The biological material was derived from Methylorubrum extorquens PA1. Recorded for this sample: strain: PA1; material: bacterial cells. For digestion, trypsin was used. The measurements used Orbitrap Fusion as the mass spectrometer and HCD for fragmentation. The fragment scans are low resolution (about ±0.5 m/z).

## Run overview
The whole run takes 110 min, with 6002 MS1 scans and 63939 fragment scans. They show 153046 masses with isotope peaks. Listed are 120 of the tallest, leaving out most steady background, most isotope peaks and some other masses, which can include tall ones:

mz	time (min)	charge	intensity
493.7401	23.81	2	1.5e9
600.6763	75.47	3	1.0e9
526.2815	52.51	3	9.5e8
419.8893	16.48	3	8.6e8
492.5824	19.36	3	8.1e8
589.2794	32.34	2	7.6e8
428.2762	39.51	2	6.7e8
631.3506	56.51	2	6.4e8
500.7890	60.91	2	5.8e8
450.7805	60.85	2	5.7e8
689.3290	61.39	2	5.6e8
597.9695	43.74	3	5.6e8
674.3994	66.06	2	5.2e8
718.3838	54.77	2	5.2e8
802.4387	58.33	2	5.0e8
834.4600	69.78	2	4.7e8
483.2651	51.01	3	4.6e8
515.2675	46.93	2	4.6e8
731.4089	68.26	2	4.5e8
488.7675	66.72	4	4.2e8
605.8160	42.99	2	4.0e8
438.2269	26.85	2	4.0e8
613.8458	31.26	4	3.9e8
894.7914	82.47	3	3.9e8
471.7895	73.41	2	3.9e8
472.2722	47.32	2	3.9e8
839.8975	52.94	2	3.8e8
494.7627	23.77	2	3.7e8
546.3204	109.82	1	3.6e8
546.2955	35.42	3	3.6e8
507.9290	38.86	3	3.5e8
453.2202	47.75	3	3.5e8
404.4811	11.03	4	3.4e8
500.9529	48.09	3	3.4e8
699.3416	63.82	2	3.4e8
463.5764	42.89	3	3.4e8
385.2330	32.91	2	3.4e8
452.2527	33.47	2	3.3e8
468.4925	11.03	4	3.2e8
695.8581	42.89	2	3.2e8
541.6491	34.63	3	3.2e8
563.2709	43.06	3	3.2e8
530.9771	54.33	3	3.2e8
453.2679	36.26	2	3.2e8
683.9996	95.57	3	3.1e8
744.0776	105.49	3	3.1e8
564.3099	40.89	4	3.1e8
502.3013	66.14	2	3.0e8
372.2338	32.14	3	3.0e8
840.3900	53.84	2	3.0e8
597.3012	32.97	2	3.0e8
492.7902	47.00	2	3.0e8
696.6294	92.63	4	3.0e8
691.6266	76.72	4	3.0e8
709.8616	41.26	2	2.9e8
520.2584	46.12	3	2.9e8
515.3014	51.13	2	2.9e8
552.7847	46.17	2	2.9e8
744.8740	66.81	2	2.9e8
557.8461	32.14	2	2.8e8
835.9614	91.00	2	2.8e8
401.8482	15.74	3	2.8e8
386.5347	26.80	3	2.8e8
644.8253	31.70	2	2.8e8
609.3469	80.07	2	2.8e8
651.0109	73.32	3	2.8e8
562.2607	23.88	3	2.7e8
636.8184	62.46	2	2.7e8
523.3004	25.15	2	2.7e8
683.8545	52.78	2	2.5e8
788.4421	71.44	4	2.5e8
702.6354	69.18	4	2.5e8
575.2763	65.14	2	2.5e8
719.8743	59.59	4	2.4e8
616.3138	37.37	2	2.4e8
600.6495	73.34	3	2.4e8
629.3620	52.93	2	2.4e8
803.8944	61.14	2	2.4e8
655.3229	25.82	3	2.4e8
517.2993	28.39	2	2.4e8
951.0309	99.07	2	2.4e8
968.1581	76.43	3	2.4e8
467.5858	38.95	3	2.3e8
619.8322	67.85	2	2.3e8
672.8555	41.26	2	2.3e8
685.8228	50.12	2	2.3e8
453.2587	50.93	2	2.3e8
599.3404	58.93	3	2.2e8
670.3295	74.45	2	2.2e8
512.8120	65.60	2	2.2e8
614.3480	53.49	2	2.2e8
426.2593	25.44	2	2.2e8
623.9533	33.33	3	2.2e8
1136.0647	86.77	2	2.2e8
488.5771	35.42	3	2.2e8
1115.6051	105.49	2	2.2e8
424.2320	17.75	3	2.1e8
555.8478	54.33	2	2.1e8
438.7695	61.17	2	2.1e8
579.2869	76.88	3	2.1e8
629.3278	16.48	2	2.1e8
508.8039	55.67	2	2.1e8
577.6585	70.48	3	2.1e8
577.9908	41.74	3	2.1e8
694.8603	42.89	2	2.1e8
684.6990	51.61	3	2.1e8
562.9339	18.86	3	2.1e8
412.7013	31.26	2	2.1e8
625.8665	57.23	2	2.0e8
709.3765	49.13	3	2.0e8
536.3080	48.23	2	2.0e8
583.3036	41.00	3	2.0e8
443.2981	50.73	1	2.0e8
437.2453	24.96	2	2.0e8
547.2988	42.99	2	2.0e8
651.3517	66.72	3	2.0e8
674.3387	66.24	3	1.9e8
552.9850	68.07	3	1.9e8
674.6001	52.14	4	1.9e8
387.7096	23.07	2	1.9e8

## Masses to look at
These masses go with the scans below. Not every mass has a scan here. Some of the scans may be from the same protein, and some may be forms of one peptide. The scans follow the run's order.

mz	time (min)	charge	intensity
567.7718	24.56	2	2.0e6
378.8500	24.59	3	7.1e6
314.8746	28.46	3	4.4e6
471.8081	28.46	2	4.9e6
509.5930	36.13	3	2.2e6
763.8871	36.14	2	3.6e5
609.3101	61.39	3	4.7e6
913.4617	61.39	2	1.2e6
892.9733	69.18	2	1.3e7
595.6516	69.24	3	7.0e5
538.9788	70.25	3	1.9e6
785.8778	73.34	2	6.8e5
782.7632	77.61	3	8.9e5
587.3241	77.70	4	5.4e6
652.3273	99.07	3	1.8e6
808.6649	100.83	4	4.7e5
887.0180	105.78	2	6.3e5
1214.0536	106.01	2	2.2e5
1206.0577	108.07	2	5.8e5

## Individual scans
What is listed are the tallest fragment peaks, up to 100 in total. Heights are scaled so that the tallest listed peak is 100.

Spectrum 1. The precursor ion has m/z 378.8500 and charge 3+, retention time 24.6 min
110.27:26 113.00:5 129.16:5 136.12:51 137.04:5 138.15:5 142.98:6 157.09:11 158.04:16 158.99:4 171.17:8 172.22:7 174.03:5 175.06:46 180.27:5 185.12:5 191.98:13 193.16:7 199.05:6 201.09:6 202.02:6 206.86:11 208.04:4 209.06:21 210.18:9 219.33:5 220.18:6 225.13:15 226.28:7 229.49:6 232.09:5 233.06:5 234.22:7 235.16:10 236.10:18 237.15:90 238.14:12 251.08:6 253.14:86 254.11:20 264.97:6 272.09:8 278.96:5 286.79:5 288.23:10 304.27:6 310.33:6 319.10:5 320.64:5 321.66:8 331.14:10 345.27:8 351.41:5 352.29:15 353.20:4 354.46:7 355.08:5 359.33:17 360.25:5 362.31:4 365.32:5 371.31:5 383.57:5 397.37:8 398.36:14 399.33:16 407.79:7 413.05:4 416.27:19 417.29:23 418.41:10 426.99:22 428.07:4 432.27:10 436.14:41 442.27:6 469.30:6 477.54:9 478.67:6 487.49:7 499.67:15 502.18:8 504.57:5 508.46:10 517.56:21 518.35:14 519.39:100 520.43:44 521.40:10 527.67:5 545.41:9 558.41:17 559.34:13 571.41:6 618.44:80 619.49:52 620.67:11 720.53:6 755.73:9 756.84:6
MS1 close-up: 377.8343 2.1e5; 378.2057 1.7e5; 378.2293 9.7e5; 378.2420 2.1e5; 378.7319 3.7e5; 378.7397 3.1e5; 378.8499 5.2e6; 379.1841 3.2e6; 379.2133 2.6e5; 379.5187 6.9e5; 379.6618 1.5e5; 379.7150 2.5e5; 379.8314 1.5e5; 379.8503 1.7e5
Fragment annotation:
ion	m/z
y1 +R	175.06
y2 +L	288.23
y3 +A	359.33
y4 +C[Carbamidomethyl]	519.39
y5 +V	618.44
y7(2+) +DH	436.14
y8(2+) +Y	517.56
a2	237.15
a3	352.29
H immonium	110.27
Y immonium	136.12
y3 13C	360.25
y4 13C	520.43
Putative peptide: TYDHVC[Carbamidomethyl]ALR, 99%
From: GMP synthase [glutamine-hydrolyzing] (guaA, A0A1S1P2W7, Methylorubrum extorquens)

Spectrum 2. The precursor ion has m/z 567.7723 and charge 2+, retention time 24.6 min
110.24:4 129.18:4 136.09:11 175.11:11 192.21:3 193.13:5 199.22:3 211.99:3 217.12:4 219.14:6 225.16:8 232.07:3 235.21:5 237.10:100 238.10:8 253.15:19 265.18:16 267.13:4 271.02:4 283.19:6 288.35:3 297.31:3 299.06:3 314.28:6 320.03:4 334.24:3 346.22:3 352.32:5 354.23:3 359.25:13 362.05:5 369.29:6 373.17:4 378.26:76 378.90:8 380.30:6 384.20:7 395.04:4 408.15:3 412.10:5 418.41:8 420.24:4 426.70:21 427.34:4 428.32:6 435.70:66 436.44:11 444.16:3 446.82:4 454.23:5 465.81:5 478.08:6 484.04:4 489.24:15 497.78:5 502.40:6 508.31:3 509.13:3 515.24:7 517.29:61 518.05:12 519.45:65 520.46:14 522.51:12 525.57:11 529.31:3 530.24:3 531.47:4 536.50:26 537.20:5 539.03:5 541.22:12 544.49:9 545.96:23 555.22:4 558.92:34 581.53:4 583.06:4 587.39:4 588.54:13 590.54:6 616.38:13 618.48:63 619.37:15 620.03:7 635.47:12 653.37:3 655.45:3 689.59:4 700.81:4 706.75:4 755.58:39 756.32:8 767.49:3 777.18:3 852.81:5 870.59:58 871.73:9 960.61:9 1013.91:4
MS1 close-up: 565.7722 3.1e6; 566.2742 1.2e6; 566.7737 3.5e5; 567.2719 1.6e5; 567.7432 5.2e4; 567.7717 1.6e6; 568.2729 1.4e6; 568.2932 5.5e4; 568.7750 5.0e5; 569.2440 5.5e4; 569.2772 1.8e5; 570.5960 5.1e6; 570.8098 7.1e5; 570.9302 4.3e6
Same neutral mass as scan 1, at another charge and at about the same time. The peaks in common include scan 1's y1, y2, y3, y4, y5 and y7(2+).
Fragment annotation:
ion	m/z
y1 +R	175.11
y2 +L	288.35
y3 +A	359.25
y4 +C[Carbamidomethyl]	519.45
y5 +V	618.48
y6 +H	755.58
y6(2+)	378.26
y7 +D	870.59
y7(2+)	435.70
b2 +TY	265.18
b3 +D	380.30
b4 +H	517.29
b5 +V	616.38
b8 +C[Carbamidomethyl]AL	960.61
y4-NH3	502.40
a2	237.10
a3	352.32
a4	489.24
prec-H2O(2+)	558.92
H immonium	110.24
Y immonium	136.09
y4 13C	520.46
y5 13C	619.37
y7 13C	871.73
Putative peptide: TYDHVC[Carbamidomethyl]ALR, 99%
From: GMP synthase [glutamine-hydrolyzing] (guaA, A0A1S1P2W7, Methylorubrum extorquens)

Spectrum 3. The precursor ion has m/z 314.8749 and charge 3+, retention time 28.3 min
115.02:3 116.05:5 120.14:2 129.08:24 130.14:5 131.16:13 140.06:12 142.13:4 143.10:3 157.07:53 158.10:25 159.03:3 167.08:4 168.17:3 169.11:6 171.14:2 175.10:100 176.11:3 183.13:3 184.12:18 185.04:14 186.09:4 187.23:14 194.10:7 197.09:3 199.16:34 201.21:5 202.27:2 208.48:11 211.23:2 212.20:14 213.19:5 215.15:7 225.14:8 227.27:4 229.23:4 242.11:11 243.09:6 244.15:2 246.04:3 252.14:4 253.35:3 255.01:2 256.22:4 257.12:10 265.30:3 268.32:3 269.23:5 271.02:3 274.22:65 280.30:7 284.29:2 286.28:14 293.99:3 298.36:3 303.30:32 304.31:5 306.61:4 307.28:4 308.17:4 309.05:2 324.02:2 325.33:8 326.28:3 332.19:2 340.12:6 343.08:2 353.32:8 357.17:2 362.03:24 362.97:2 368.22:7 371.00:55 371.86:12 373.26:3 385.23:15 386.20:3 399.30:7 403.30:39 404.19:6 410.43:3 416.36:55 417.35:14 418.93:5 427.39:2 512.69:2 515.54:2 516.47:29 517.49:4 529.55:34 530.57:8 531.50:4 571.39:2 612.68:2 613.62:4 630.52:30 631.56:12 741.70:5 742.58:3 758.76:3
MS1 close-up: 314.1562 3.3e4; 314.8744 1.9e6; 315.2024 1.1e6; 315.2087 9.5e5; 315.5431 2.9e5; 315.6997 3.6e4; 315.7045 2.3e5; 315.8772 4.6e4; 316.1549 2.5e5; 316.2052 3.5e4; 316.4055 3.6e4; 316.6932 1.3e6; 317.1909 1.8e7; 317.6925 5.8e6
Fragment annotation:
ion	m/z
y1 +R	175.10
y2 +K	303.30
y3 +L	416.36
y4 +I	529.55
y5 +T	630.52
b7(2+)	385.23
y2-NH3	286.28
a2 or y1-H2O	157.07
y3 13C	417.35
y4 13C	530.57
y5 13C	631.56
Putative peptide: ALQTILKR, 99%
From: Uncharacterized protein (BK022_25520, A0A1S1P0E1, Methylorubrum extorquens)

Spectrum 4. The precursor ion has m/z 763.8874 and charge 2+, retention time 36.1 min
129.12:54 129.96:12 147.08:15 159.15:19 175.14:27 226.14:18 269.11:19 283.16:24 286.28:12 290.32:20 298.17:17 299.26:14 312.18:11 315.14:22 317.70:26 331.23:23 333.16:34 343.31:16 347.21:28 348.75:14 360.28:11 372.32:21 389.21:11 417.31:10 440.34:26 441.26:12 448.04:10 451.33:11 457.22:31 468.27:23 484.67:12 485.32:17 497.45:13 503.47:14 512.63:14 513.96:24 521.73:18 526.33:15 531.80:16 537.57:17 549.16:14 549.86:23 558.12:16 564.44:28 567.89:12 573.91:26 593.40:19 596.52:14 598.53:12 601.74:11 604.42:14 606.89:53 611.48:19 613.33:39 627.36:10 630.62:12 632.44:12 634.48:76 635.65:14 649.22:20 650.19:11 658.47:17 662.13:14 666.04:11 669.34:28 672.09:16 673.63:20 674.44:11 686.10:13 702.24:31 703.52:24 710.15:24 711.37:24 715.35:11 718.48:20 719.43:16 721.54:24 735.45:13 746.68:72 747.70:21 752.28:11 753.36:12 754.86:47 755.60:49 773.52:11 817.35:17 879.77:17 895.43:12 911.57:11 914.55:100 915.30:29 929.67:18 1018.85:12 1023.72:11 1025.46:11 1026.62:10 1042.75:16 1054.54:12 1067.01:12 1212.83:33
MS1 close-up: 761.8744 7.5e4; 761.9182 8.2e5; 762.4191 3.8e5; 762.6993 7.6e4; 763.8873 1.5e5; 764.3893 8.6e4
Fragment annotation:
ion	m/z
y1 +R	175.14
y2 +D	290.32
y7	702.24
y8 +D	817.35
y9 +P	914.55
y12 +GLK	1212.83
y12(2+)	606.89
b2 +WQ	315.14
b3 +G	372.32
b4 +L	485.32
b5 +K	613.33
y6-H2O	627.36
b2-NH3	298.17
b4-NH3	468.27
a4	457.22
prec-H2O(2+)	754.86
Putative peptide: WQGLKPDGQGVADR, 99%
From: Uncharacterized protein (TK0001_4107, A0A2N9ATN9, Methylorubrum extorquens)

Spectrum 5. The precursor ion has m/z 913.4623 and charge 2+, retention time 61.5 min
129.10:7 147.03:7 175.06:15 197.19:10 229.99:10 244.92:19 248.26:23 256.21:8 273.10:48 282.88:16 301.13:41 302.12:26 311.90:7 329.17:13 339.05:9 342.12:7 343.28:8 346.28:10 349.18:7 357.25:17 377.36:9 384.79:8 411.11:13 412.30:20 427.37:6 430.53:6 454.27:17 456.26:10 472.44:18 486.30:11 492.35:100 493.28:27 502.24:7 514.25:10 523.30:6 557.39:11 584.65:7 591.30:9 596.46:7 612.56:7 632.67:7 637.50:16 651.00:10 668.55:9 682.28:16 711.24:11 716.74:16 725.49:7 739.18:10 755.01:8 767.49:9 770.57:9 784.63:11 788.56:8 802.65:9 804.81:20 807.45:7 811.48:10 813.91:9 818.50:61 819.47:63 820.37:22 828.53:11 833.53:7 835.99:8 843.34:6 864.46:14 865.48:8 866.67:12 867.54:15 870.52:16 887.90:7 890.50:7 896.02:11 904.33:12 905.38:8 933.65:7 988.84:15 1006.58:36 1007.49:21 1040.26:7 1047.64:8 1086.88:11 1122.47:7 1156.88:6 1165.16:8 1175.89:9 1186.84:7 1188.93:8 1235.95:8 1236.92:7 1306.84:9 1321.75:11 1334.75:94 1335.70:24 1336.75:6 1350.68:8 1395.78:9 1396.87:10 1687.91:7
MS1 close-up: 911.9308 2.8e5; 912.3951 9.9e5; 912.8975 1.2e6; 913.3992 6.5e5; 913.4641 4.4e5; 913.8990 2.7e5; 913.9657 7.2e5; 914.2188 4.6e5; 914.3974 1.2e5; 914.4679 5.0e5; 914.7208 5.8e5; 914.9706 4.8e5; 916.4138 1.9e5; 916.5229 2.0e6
Fragment annotation:
ion	m/z
y1 +K	147.03
y2 +T	248.26
y4 +PF	492.35
y5 +V	591.30
b2 +VR	256.21
b4 +EE	514.25
b9	1122.47
b11 +IV	1334.75
y1-H2O	129.10
y3-H2O	377.36
a3	357.25
a4	486.30
y4 13C	493.28
b11 13C	1335.70
Putative peptide: VREEGVYC[Carbamidomethyl]EIVPFTK, 99%
From: GMP synthase [glutamine-hydrolyzing] (guaA, A0A1S1P2W7, Methylorubrum extorquens)

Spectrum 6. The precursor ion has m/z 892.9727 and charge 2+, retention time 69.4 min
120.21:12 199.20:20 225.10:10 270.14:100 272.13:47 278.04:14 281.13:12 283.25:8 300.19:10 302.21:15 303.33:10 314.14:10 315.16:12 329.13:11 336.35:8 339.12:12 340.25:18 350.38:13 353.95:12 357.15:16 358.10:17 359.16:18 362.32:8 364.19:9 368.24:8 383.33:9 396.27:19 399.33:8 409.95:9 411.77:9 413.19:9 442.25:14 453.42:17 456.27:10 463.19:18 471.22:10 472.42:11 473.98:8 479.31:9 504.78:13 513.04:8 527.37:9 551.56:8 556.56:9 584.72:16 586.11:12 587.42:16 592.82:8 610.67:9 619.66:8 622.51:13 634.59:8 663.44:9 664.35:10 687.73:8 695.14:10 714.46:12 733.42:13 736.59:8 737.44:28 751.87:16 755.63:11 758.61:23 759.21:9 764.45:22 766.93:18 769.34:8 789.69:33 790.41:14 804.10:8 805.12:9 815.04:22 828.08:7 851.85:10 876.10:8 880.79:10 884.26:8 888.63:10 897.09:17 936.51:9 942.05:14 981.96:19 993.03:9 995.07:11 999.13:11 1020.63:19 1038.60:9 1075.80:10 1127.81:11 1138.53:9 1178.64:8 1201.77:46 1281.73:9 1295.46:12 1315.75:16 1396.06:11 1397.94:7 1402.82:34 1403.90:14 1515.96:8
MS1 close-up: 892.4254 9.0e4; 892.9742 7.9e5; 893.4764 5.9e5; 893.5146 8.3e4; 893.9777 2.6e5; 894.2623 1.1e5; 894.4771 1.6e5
Fragment annotation:
ion	m/z
y2 +PR	272.13
y3 +S	359.16
y4 +L	472.42
y5 +D	587.42
y7 +TT	789.69
y8 +V	888.63
y11 +PES	1201.77
y13 +GG	1315.75
y14 +S	1402.82
y15 +L	1515.96
y15(2+)	758.61
y16(2+) +I	815.04
b3 +GVI	270.14
b4 +L	383.33
b6 +SG	527.37
b8-H2O	663.44
a7	556.56
prec-H2O(2+)	884.26
y14 13C	1403.90
Putative peptide: GVILSGGPESVTTDLSPR, 99%
From: GMP synthase [glutamine-hydrolyzing] (guaA, A0A1S1P2W7, Methylorubrum extorquens)

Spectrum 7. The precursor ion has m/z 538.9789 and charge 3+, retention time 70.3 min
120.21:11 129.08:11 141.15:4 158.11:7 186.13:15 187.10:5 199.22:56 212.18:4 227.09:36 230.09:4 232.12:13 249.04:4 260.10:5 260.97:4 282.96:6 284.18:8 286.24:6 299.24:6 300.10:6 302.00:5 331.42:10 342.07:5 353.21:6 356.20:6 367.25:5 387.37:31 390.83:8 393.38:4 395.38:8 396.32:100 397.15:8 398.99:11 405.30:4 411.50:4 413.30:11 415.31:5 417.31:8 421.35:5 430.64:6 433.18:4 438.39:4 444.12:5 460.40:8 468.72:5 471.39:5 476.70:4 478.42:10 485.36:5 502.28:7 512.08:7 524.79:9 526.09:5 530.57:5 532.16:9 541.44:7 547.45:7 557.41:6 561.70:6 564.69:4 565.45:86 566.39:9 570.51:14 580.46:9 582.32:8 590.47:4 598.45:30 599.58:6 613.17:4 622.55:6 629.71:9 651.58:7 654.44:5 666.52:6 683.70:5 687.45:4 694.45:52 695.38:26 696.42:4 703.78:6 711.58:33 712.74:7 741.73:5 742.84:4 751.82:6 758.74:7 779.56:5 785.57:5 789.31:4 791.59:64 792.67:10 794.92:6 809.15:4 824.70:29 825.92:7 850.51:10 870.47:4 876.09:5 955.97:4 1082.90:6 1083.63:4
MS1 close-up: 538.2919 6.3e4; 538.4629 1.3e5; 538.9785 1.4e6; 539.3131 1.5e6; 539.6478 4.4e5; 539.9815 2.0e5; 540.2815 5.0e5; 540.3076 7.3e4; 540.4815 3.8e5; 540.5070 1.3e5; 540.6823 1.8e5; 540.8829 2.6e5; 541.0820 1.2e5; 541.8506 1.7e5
Fragment annotation:
ion	m/z
y2 +GR	232.12
y3 +V	331.42
y4 +F	478.42
y5 +S	565.45
y6 +E	694.45
y7 +P	791.59
y7(2+)	396.32
y12(2+)	666.52
b5	541.44
b6 +L	654.44
b7 +G	711.58
b8 +L	824.70
y4-H2O	460.40
y5-H2O	547.45
y7-H2O(2+)	387.37
b4-NH3	395.38
a2	199.22
F immonium	120.21
y5 13C	566.39
y6 13C	695.38
b7 13C	712.74
y7 13C	792.67
Putative peptide: LLGKELGLPESFVGR, 99%
From: GMP synthase [glutamine-hydrolyzing] (guaA, A0A1S1P2W7, Methylorubrum extorquens)

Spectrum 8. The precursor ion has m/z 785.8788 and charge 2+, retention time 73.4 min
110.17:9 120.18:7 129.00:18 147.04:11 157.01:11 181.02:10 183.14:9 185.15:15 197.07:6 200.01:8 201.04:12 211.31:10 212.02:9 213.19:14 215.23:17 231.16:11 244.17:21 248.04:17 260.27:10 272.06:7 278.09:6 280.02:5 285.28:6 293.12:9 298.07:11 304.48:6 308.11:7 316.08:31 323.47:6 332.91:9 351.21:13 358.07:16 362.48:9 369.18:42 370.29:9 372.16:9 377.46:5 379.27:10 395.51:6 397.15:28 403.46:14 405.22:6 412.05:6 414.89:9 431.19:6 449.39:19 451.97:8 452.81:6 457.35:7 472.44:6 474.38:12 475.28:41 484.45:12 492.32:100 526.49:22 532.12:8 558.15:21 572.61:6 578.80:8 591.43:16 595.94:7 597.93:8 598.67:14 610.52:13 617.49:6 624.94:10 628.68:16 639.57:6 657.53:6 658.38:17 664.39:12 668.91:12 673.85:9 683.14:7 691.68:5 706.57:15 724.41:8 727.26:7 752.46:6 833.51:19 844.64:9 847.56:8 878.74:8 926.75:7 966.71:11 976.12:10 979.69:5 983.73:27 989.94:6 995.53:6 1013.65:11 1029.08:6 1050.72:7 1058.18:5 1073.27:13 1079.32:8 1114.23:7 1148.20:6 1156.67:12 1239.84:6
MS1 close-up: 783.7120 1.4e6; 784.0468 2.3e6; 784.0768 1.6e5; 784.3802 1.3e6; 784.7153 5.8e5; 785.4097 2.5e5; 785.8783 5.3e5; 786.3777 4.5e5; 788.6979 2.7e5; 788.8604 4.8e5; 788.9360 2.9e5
Relative to scan 5, the neutral mass is about 255.17 Da lighter. Shared peaks include scan 5's y1, y2, y4 and y5. Moved by the same mass: that scan's b11 to 1079.32 (b9 here).
Fragment annotation:
ion	m/z
y1 +K	147.04
y2 +T	248.04
y4 +PF	492.32
y5 +V	591.43
y7 +EI	833.51
y9 +YC[Carbamidomethyl]	1156.67
y9(2+)	578.80
b3 +EEG	316.08
b9	1079.32
y4-H2O	474.38
y4-NH3	475.28
b3-H2O	298.07
b4-H2O	397.15
a2 or y2-NH3	231.16
F immonium	120.18
Putative peptide: EEGVYC[Carbamidomethyl]EIVPFTK, 99%
From: GMP synthase [glutamine-hydrolyzing] (guaA, A0A1S1P2W7, Methylorubrum extorquens)

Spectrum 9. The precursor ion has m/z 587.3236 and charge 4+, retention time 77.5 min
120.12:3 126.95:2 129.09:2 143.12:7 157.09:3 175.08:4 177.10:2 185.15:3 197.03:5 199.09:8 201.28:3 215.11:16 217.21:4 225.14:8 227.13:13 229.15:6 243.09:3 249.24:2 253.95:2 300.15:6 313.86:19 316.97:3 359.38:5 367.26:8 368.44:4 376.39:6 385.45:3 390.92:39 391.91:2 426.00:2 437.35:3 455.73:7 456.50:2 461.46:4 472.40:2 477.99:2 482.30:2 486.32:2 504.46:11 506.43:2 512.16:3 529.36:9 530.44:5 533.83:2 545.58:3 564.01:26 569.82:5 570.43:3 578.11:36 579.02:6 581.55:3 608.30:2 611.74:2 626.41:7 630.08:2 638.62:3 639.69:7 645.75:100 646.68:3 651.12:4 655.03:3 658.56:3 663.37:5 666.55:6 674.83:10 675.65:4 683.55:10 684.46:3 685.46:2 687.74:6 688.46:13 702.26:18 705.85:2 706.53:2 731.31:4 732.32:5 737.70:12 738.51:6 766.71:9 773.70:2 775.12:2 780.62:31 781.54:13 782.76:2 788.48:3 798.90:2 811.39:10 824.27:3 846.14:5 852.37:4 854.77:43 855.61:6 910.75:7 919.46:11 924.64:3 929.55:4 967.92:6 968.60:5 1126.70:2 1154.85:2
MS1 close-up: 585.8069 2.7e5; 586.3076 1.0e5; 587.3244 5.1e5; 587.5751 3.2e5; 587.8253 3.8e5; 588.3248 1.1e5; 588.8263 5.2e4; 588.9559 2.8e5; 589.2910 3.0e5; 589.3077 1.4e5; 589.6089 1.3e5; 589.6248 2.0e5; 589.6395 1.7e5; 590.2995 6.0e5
Fragment annotation:
ion	m/z
y1 +R	175.08
y3 +AI	359.38
y4 +L	472.40
y5 +G	529.36
y6 +P	626.41
y6(2+)	313.86
y7 +G	683.55
y8 +P	780.62
y8(2+)	390.92
y14(2+)	737.70
y15(2+) +F	811.39
y16(2+) +S	854.77
y17(2+) +E	919.46
y18(3+) +P	645.75
b2 +EL	243.09
b3 +G	300.15
a2	215.11
y20(3+) or b13-NH3(2+)	702.26
F immonium	120.12
y5 13C	530.44
y7 13C	684.46
y8 13C	781.54
Putative peptide: ELGLPESFVGRHPFPGPGLAIR, 99%
From: GMP synthase [glutamine-hydrolyzing] (guaA, A0A1S1P2W7, Methylorubrum extorquens)

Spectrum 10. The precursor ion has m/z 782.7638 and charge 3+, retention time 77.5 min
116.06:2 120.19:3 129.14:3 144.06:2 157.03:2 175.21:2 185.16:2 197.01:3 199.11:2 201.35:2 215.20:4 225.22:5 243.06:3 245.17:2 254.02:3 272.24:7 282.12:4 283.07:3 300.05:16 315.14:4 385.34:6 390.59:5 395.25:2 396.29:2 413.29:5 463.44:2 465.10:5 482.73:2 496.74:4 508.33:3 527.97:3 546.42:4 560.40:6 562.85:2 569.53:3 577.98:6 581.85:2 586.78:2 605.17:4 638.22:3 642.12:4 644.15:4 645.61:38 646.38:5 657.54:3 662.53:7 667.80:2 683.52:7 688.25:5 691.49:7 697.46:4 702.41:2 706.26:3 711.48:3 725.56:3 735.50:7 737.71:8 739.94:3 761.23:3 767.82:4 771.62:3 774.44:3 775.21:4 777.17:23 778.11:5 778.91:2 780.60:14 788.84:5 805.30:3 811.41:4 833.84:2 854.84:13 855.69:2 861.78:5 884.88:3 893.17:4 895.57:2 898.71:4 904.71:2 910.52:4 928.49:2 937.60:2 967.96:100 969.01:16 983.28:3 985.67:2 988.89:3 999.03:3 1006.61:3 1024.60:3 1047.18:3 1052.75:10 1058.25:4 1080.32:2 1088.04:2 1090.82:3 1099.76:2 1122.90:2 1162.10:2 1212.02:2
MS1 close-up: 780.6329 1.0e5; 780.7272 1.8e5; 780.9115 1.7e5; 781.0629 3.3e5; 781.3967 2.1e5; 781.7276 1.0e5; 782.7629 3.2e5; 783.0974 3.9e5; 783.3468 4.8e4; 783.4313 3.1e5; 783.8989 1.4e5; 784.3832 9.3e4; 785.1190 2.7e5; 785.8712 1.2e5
The same neutral mass as scan 9, at another charge and at about the same time. Shared peaks include that scan's b2, b3, y1, y7, y8, y16(2+) and y18(3+).
Fragment annotation:
ion	m/z
y1 +R	175.21
y7	683.52
y8 +P	780.60
y16(2+)	854.84
y18(2+) +PE	967.96
y18(3+)	645.61
y20(2+) +GL	1052.75
b2 +EL	243.06
b3 +G	300.05
b4 +L	413.29
a2	215.20
a3	272.24
prec-H2O(3+)	777.17
F immonium	120.19
Putative peptide: ELGLPESFVGRHPFPGPGLAIR, 99%
From: GMP synthase [glutamine-hydrolyzing] (guaA, A0A1S1P2W7, Methylorubrum extorquens)

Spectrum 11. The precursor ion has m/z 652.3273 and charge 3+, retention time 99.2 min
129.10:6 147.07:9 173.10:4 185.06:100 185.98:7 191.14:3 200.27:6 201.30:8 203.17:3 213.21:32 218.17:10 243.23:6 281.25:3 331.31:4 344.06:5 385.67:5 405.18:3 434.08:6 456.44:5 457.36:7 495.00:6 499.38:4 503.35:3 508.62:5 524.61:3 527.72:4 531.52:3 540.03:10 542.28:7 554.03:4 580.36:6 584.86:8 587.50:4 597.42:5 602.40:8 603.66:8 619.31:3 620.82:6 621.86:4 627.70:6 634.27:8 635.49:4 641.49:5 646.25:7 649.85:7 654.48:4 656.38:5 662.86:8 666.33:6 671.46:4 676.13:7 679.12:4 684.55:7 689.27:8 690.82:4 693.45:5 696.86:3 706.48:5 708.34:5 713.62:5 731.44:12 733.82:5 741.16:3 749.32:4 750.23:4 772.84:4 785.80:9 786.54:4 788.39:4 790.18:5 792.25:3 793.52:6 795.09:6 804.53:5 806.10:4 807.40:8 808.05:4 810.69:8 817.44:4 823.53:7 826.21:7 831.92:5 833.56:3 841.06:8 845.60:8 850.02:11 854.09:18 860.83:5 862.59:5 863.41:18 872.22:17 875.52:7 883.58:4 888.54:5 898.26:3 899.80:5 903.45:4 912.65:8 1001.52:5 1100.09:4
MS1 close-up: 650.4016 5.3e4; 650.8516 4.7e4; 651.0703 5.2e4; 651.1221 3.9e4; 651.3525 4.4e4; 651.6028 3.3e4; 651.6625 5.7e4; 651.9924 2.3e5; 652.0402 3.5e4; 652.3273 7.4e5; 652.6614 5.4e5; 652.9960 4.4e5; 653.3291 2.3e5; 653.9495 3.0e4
Fragment annotation: none
Putative peptide: unknown

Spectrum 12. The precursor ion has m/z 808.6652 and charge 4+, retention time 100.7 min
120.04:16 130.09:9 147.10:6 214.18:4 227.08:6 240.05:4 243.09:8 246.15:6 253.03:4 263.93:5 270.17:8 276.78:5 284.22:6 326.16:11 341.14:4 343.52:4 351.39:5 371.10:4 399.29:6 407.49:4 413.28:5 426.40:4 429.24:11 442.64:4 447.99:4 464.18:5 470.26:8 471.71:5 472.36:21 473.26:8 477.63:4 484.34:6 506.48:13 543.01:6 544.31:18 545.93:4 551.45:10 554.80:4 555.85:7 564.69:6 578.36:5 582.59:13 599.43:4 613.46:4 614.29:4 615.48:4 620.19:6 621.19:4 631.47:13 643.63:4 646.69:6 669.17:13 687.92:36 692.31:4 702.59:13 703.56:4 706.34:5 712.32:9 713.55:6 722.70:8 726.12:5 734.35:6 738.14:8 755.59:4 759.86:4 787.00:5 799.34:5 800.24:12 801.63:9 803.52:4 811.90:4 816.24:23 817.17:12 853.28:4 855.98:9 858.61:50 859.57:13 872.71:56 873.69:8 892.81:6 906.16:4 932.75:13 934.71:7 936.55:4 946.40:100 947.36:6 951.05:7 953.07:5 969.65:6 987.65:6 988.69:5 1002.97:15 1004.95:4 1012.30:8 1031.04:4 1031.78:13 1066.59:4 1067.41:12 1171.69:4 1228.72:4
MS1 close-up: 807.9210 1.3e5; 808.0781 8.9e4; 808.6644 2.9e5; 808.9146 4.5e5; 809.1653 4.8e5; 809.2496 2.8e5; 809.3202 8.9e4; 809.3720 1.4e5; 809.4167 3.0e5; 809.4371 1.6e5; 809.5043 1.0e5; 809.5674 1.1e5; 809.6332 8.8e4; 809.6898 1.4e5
Fragment annotation:
ion	m/z
y4	472.36
y6 +DD	702.59
y8 +GV	858.61
y9 +E	987.65
y12 +GAL	1228.72
b14(2+)	816.24
b15(2+) +L	872.71
b16(2+) +F	946.40
b16(3+)	631.47
b17(2+) +I	1002.97
b17(3+)	669.17
b18(3+) +G	687.92
y9-H2O	969.65
y7 or y15(2+)	801.63
F immonium	120.04
y4 13C	473.26
y6 13C	703.56
y8 13C	859.57
Putative peptide: DHYNIPLVHVQAQDLFIGALEGVDDPEVK, 99%
From: GMP synthase [glutamine-hydrolyzing] (guaA, A0A1S1P2W7, Methylorubrum extorquens)

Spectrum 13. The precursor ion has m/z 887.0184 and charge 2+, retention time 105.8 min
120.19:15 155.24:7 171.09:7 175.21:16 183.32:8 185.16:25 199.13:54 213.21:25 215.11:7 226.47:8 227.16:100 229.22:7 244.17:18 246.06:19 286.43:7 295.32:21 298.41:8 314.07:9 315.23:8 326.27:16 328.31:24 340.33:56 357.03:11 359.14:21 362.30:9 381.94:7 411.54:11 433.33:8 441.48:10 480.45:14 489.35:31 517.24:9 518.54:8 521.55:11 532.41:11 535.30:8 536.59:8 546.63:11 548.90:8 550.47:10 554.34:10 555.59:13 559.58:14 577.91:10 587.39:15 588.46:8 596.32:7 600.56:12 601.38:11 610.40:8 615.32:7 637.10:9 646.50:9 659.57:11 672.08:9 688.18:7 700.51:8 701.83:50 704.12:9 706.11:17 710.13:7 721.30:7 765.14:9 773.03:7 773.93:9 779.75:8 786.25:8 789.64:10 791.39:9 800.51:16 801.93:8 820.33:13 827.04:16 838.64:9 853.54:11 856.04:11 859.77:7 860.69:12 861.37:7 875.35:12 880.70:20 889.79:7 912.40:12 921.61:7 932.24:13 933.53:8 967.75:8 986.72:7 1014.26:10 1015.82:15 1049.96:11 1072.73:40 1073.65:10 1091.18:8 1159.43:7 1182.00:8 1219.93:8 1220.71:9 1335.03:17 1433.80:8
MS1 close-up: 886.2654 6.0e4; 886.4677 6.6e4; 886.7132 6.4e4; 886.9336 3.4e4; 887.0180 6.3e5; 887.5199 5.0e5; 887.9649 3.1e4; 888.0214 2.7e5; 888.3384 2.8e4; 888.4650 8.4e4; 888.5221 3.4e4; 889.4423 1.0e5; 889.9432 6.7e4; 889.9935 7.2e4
Fragment annotation:
ion	m/z
y1 +R	175.21
y2 +A	246.06
y3 +I	359.14
y5 +QL	600.56
y7 +VT	800.51
y9 +SQ	1015.82
y10 +G	1072.73
y11 +F	1219.93
y11(2+)	610.40
y12 +D	1335.03
y13 +V	1433.80
b2 +IL	227.16
b3 +I	340.33
b5 +VD	554.34
y2-NH3	229.22
b5-H2O	536.59
a2	199.13
a4	411.54
y6 or b6	701.83
F immonium	120.19
y10 13C	1073.65
Putative peptide: ILIVDFGSQVTQLIAR, 99%
From: GMP synthase [glutamine-hydrolyzing] (guaA, A0A1S1P2W7, Methylorubrum extorquens)

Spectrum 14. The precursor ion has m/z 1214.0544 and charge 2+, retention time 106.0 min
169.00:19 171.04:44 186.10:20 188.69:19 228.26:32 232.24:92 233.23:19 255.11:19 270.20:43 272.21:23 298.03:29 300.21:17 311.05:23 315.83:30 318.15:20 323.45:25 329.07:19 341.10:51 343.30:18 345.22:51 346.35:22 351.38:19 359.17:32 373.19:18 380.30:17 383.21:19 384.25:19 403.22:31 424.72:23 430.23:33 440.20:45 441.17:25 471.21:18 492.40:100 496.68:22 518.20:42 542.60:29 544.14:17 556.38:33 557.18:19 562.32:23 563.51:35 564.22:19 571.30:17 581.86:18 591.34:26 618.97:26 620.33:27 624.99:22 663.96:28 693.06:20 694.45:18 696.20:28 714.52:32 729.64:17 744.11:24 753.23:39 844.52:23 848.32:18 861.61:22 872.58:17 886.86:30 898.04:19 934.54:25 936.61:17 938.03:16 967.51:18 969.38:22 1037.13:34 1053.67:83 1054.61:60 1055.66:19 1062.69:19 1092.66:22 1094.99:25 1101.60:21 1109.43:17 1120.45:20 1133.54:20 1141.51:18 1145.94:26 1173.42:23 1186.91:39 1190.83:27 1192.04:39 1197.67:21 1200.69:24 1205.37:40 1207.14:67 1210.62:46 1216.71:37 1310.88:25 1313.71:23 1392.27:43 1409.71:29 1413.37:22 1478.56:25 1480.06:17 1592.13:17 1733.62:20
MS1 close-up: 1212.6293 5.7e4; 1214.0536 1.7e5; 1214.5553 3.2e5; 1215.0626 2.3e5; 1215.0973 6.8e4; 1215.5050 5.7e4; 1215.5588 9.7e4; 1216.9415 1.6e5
Fragment annotation:
ion	m/z
y2 +GR	232.24
y3 +L	345.22
y4 +F	492.40
y5 +A	563.51
y6 +M	694.45
y9 +PFD	1053.67
y10 +Y	1216.71
y12 +DF	1478.56
b2 +AV	171.04
b3 +T	272.21
b4 +S	359.17
b5-H2O	440.20
prec-H2O(2+)	1205.37
y9 13C	1054.61
Putative peptide: AVTSVDGM[Oxidation]TADFYPFDMAFLGR, 98%
From: GMP synthase [glutamine-hydrolyzing] (guaA, A0A1S1P2W7, Methylorubrum extorquens)

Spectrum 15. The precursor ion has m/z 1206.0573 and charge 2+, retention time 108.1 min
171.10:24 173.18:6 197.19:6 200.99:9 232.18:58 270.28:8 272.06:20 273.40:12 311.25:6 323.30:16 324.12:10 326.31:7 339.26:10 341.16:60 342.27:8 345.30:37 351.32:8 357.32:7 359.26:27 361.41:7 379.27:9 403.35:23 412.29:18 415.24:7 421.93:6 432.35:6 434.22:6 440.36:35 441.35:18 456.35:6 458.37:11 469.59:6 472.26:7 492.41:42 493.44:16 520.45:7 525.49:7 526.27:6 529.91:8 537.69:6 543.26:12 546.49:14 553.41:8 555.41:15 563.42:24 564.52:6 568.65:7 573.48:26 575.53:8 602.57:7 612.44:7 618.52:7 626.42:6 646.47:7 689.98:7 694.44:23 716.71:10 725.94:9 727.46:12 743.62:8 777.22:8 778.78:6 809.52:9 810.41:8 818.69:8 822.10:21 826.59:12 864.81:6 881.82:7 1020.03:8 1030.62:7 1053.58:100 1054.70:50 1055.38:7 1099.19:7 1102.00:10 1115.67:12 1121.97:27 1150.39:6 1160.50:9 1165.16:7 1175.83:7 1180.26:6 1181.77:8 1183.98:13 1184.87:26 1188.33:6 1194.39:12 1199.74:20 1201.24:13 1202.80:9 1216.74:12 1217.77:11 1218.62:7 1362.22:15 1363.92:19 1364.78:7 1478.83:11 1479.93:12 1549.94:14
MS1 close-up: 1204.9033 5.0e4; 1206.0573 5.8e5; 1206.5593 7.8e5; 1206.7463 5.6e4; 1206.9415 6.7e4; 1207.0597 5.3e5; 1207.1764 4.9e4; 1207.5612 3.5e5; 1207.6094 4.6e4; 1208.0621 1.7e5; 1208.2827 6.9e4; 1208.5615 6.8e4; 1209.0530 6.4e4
Relative to scan 14, the neutral mass is about 15.99 Da lighter. The peaks in common include that scan's y2, y3, y4, y5, y6, y9, y10 and y12.
Fragment annotation:
ion	m/z
y2 +GR	232.18
y3 +L	345.30
y4 +F	492.41
y5 +A	563.42
y6 +M	694.44
y7 +D	809.52
y9 +PF	1053.58
y10 +Y	1216.74
y12 +DF	1478.83
b2 +AV	171.10
b4 +TS	359.26
b5 +V	458.37
b6 +D	573.48
b4-H2O	341.16
b5-H2O	440.36
b6-H2O	555.41
b7-H2O	612.44
b11-H2O	1030.62
y4 13C	493.44
y5 13C	564.52
y9 13C	1054.70
y10 13C	1217.77
y12 13C	1479.93
Putative peptide: AVTSVDGMTADFYPFDMAFLGR, 99%
From: GMP synthase [glutamine-hydrolyzing] (guaA, A0A1S1P2W7, Methylorubrum extorquens)

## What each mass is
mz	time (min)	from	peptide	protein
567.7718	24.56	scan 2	TYDHVC[Carbamidomethyl]ALR	guaA
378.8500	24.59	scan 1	TYDHVC[Carbamidomethyl]ALR	guaA
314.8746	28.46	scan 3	ALQTILKR	Uncharacterized protein (A0A1S1P0E1)
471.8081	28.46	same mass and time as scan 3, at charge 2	ALQTILKR	Uncharacterized protein (A0A1S1P0E1)
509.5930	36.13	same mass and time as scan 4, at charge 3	WQGLKPDGQGVADR	Uncharacterized protein (A0A2N9ATN9)
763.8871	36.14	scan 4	WQGLKPDGQGVADR	Uncharacterized protein (A0A2N9ATN9)
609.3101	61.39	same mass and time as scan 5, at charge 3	VREEGVYC[Carbamidomethyl]EIVPFTK	guaA
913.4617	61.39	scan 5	VREEGVYC[Carbamidomethyl]EIVPFTK	guaA
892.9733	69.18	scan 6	GVILSGGPESVTTDLSPR	guaA
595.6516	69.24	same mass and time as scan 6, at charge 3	GVILSGGPESVTTDLSPR	guaA
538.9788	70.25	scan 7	LLGKELGLPESFVGR	guaA
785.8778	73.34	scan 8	EEGVYC[Carbamidomethyl]EIVPFTK	guaA
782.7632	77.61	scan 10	ELGLPESFVGRHPFPGPGLAIR	guaA
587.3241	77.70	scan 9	ELGLPESFVGRHPFPGPGLAIR	guaA
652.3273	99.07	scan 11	unknown	-
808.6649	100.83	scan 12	DHYNIPLVHVQAQDLFIGALEGVDDPEVK	guaA
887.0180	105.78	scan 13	ILIVDFGSQVTQLIAR	guaA
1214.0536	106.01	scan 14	AVTSVDGM[Oxidation]TADFYPFDMAFLGR	guaA
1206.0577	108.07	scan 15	AVTSVDGMTADFYPFDMAFLGR	guaA

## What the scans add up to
- Scans 1, 2, 5, 6, 7, 8, 9, 10, 12, 13, 14 and 15: 9 peptides of GMP synthase [glutamine-hydrolyzing] (guaA, A0A1S1P2W7, Methylorubrum extorquens). These scans cover residues 11-26, 28-42, 54-71, 275-303, 382-407 and 461-491 of its 521 residues.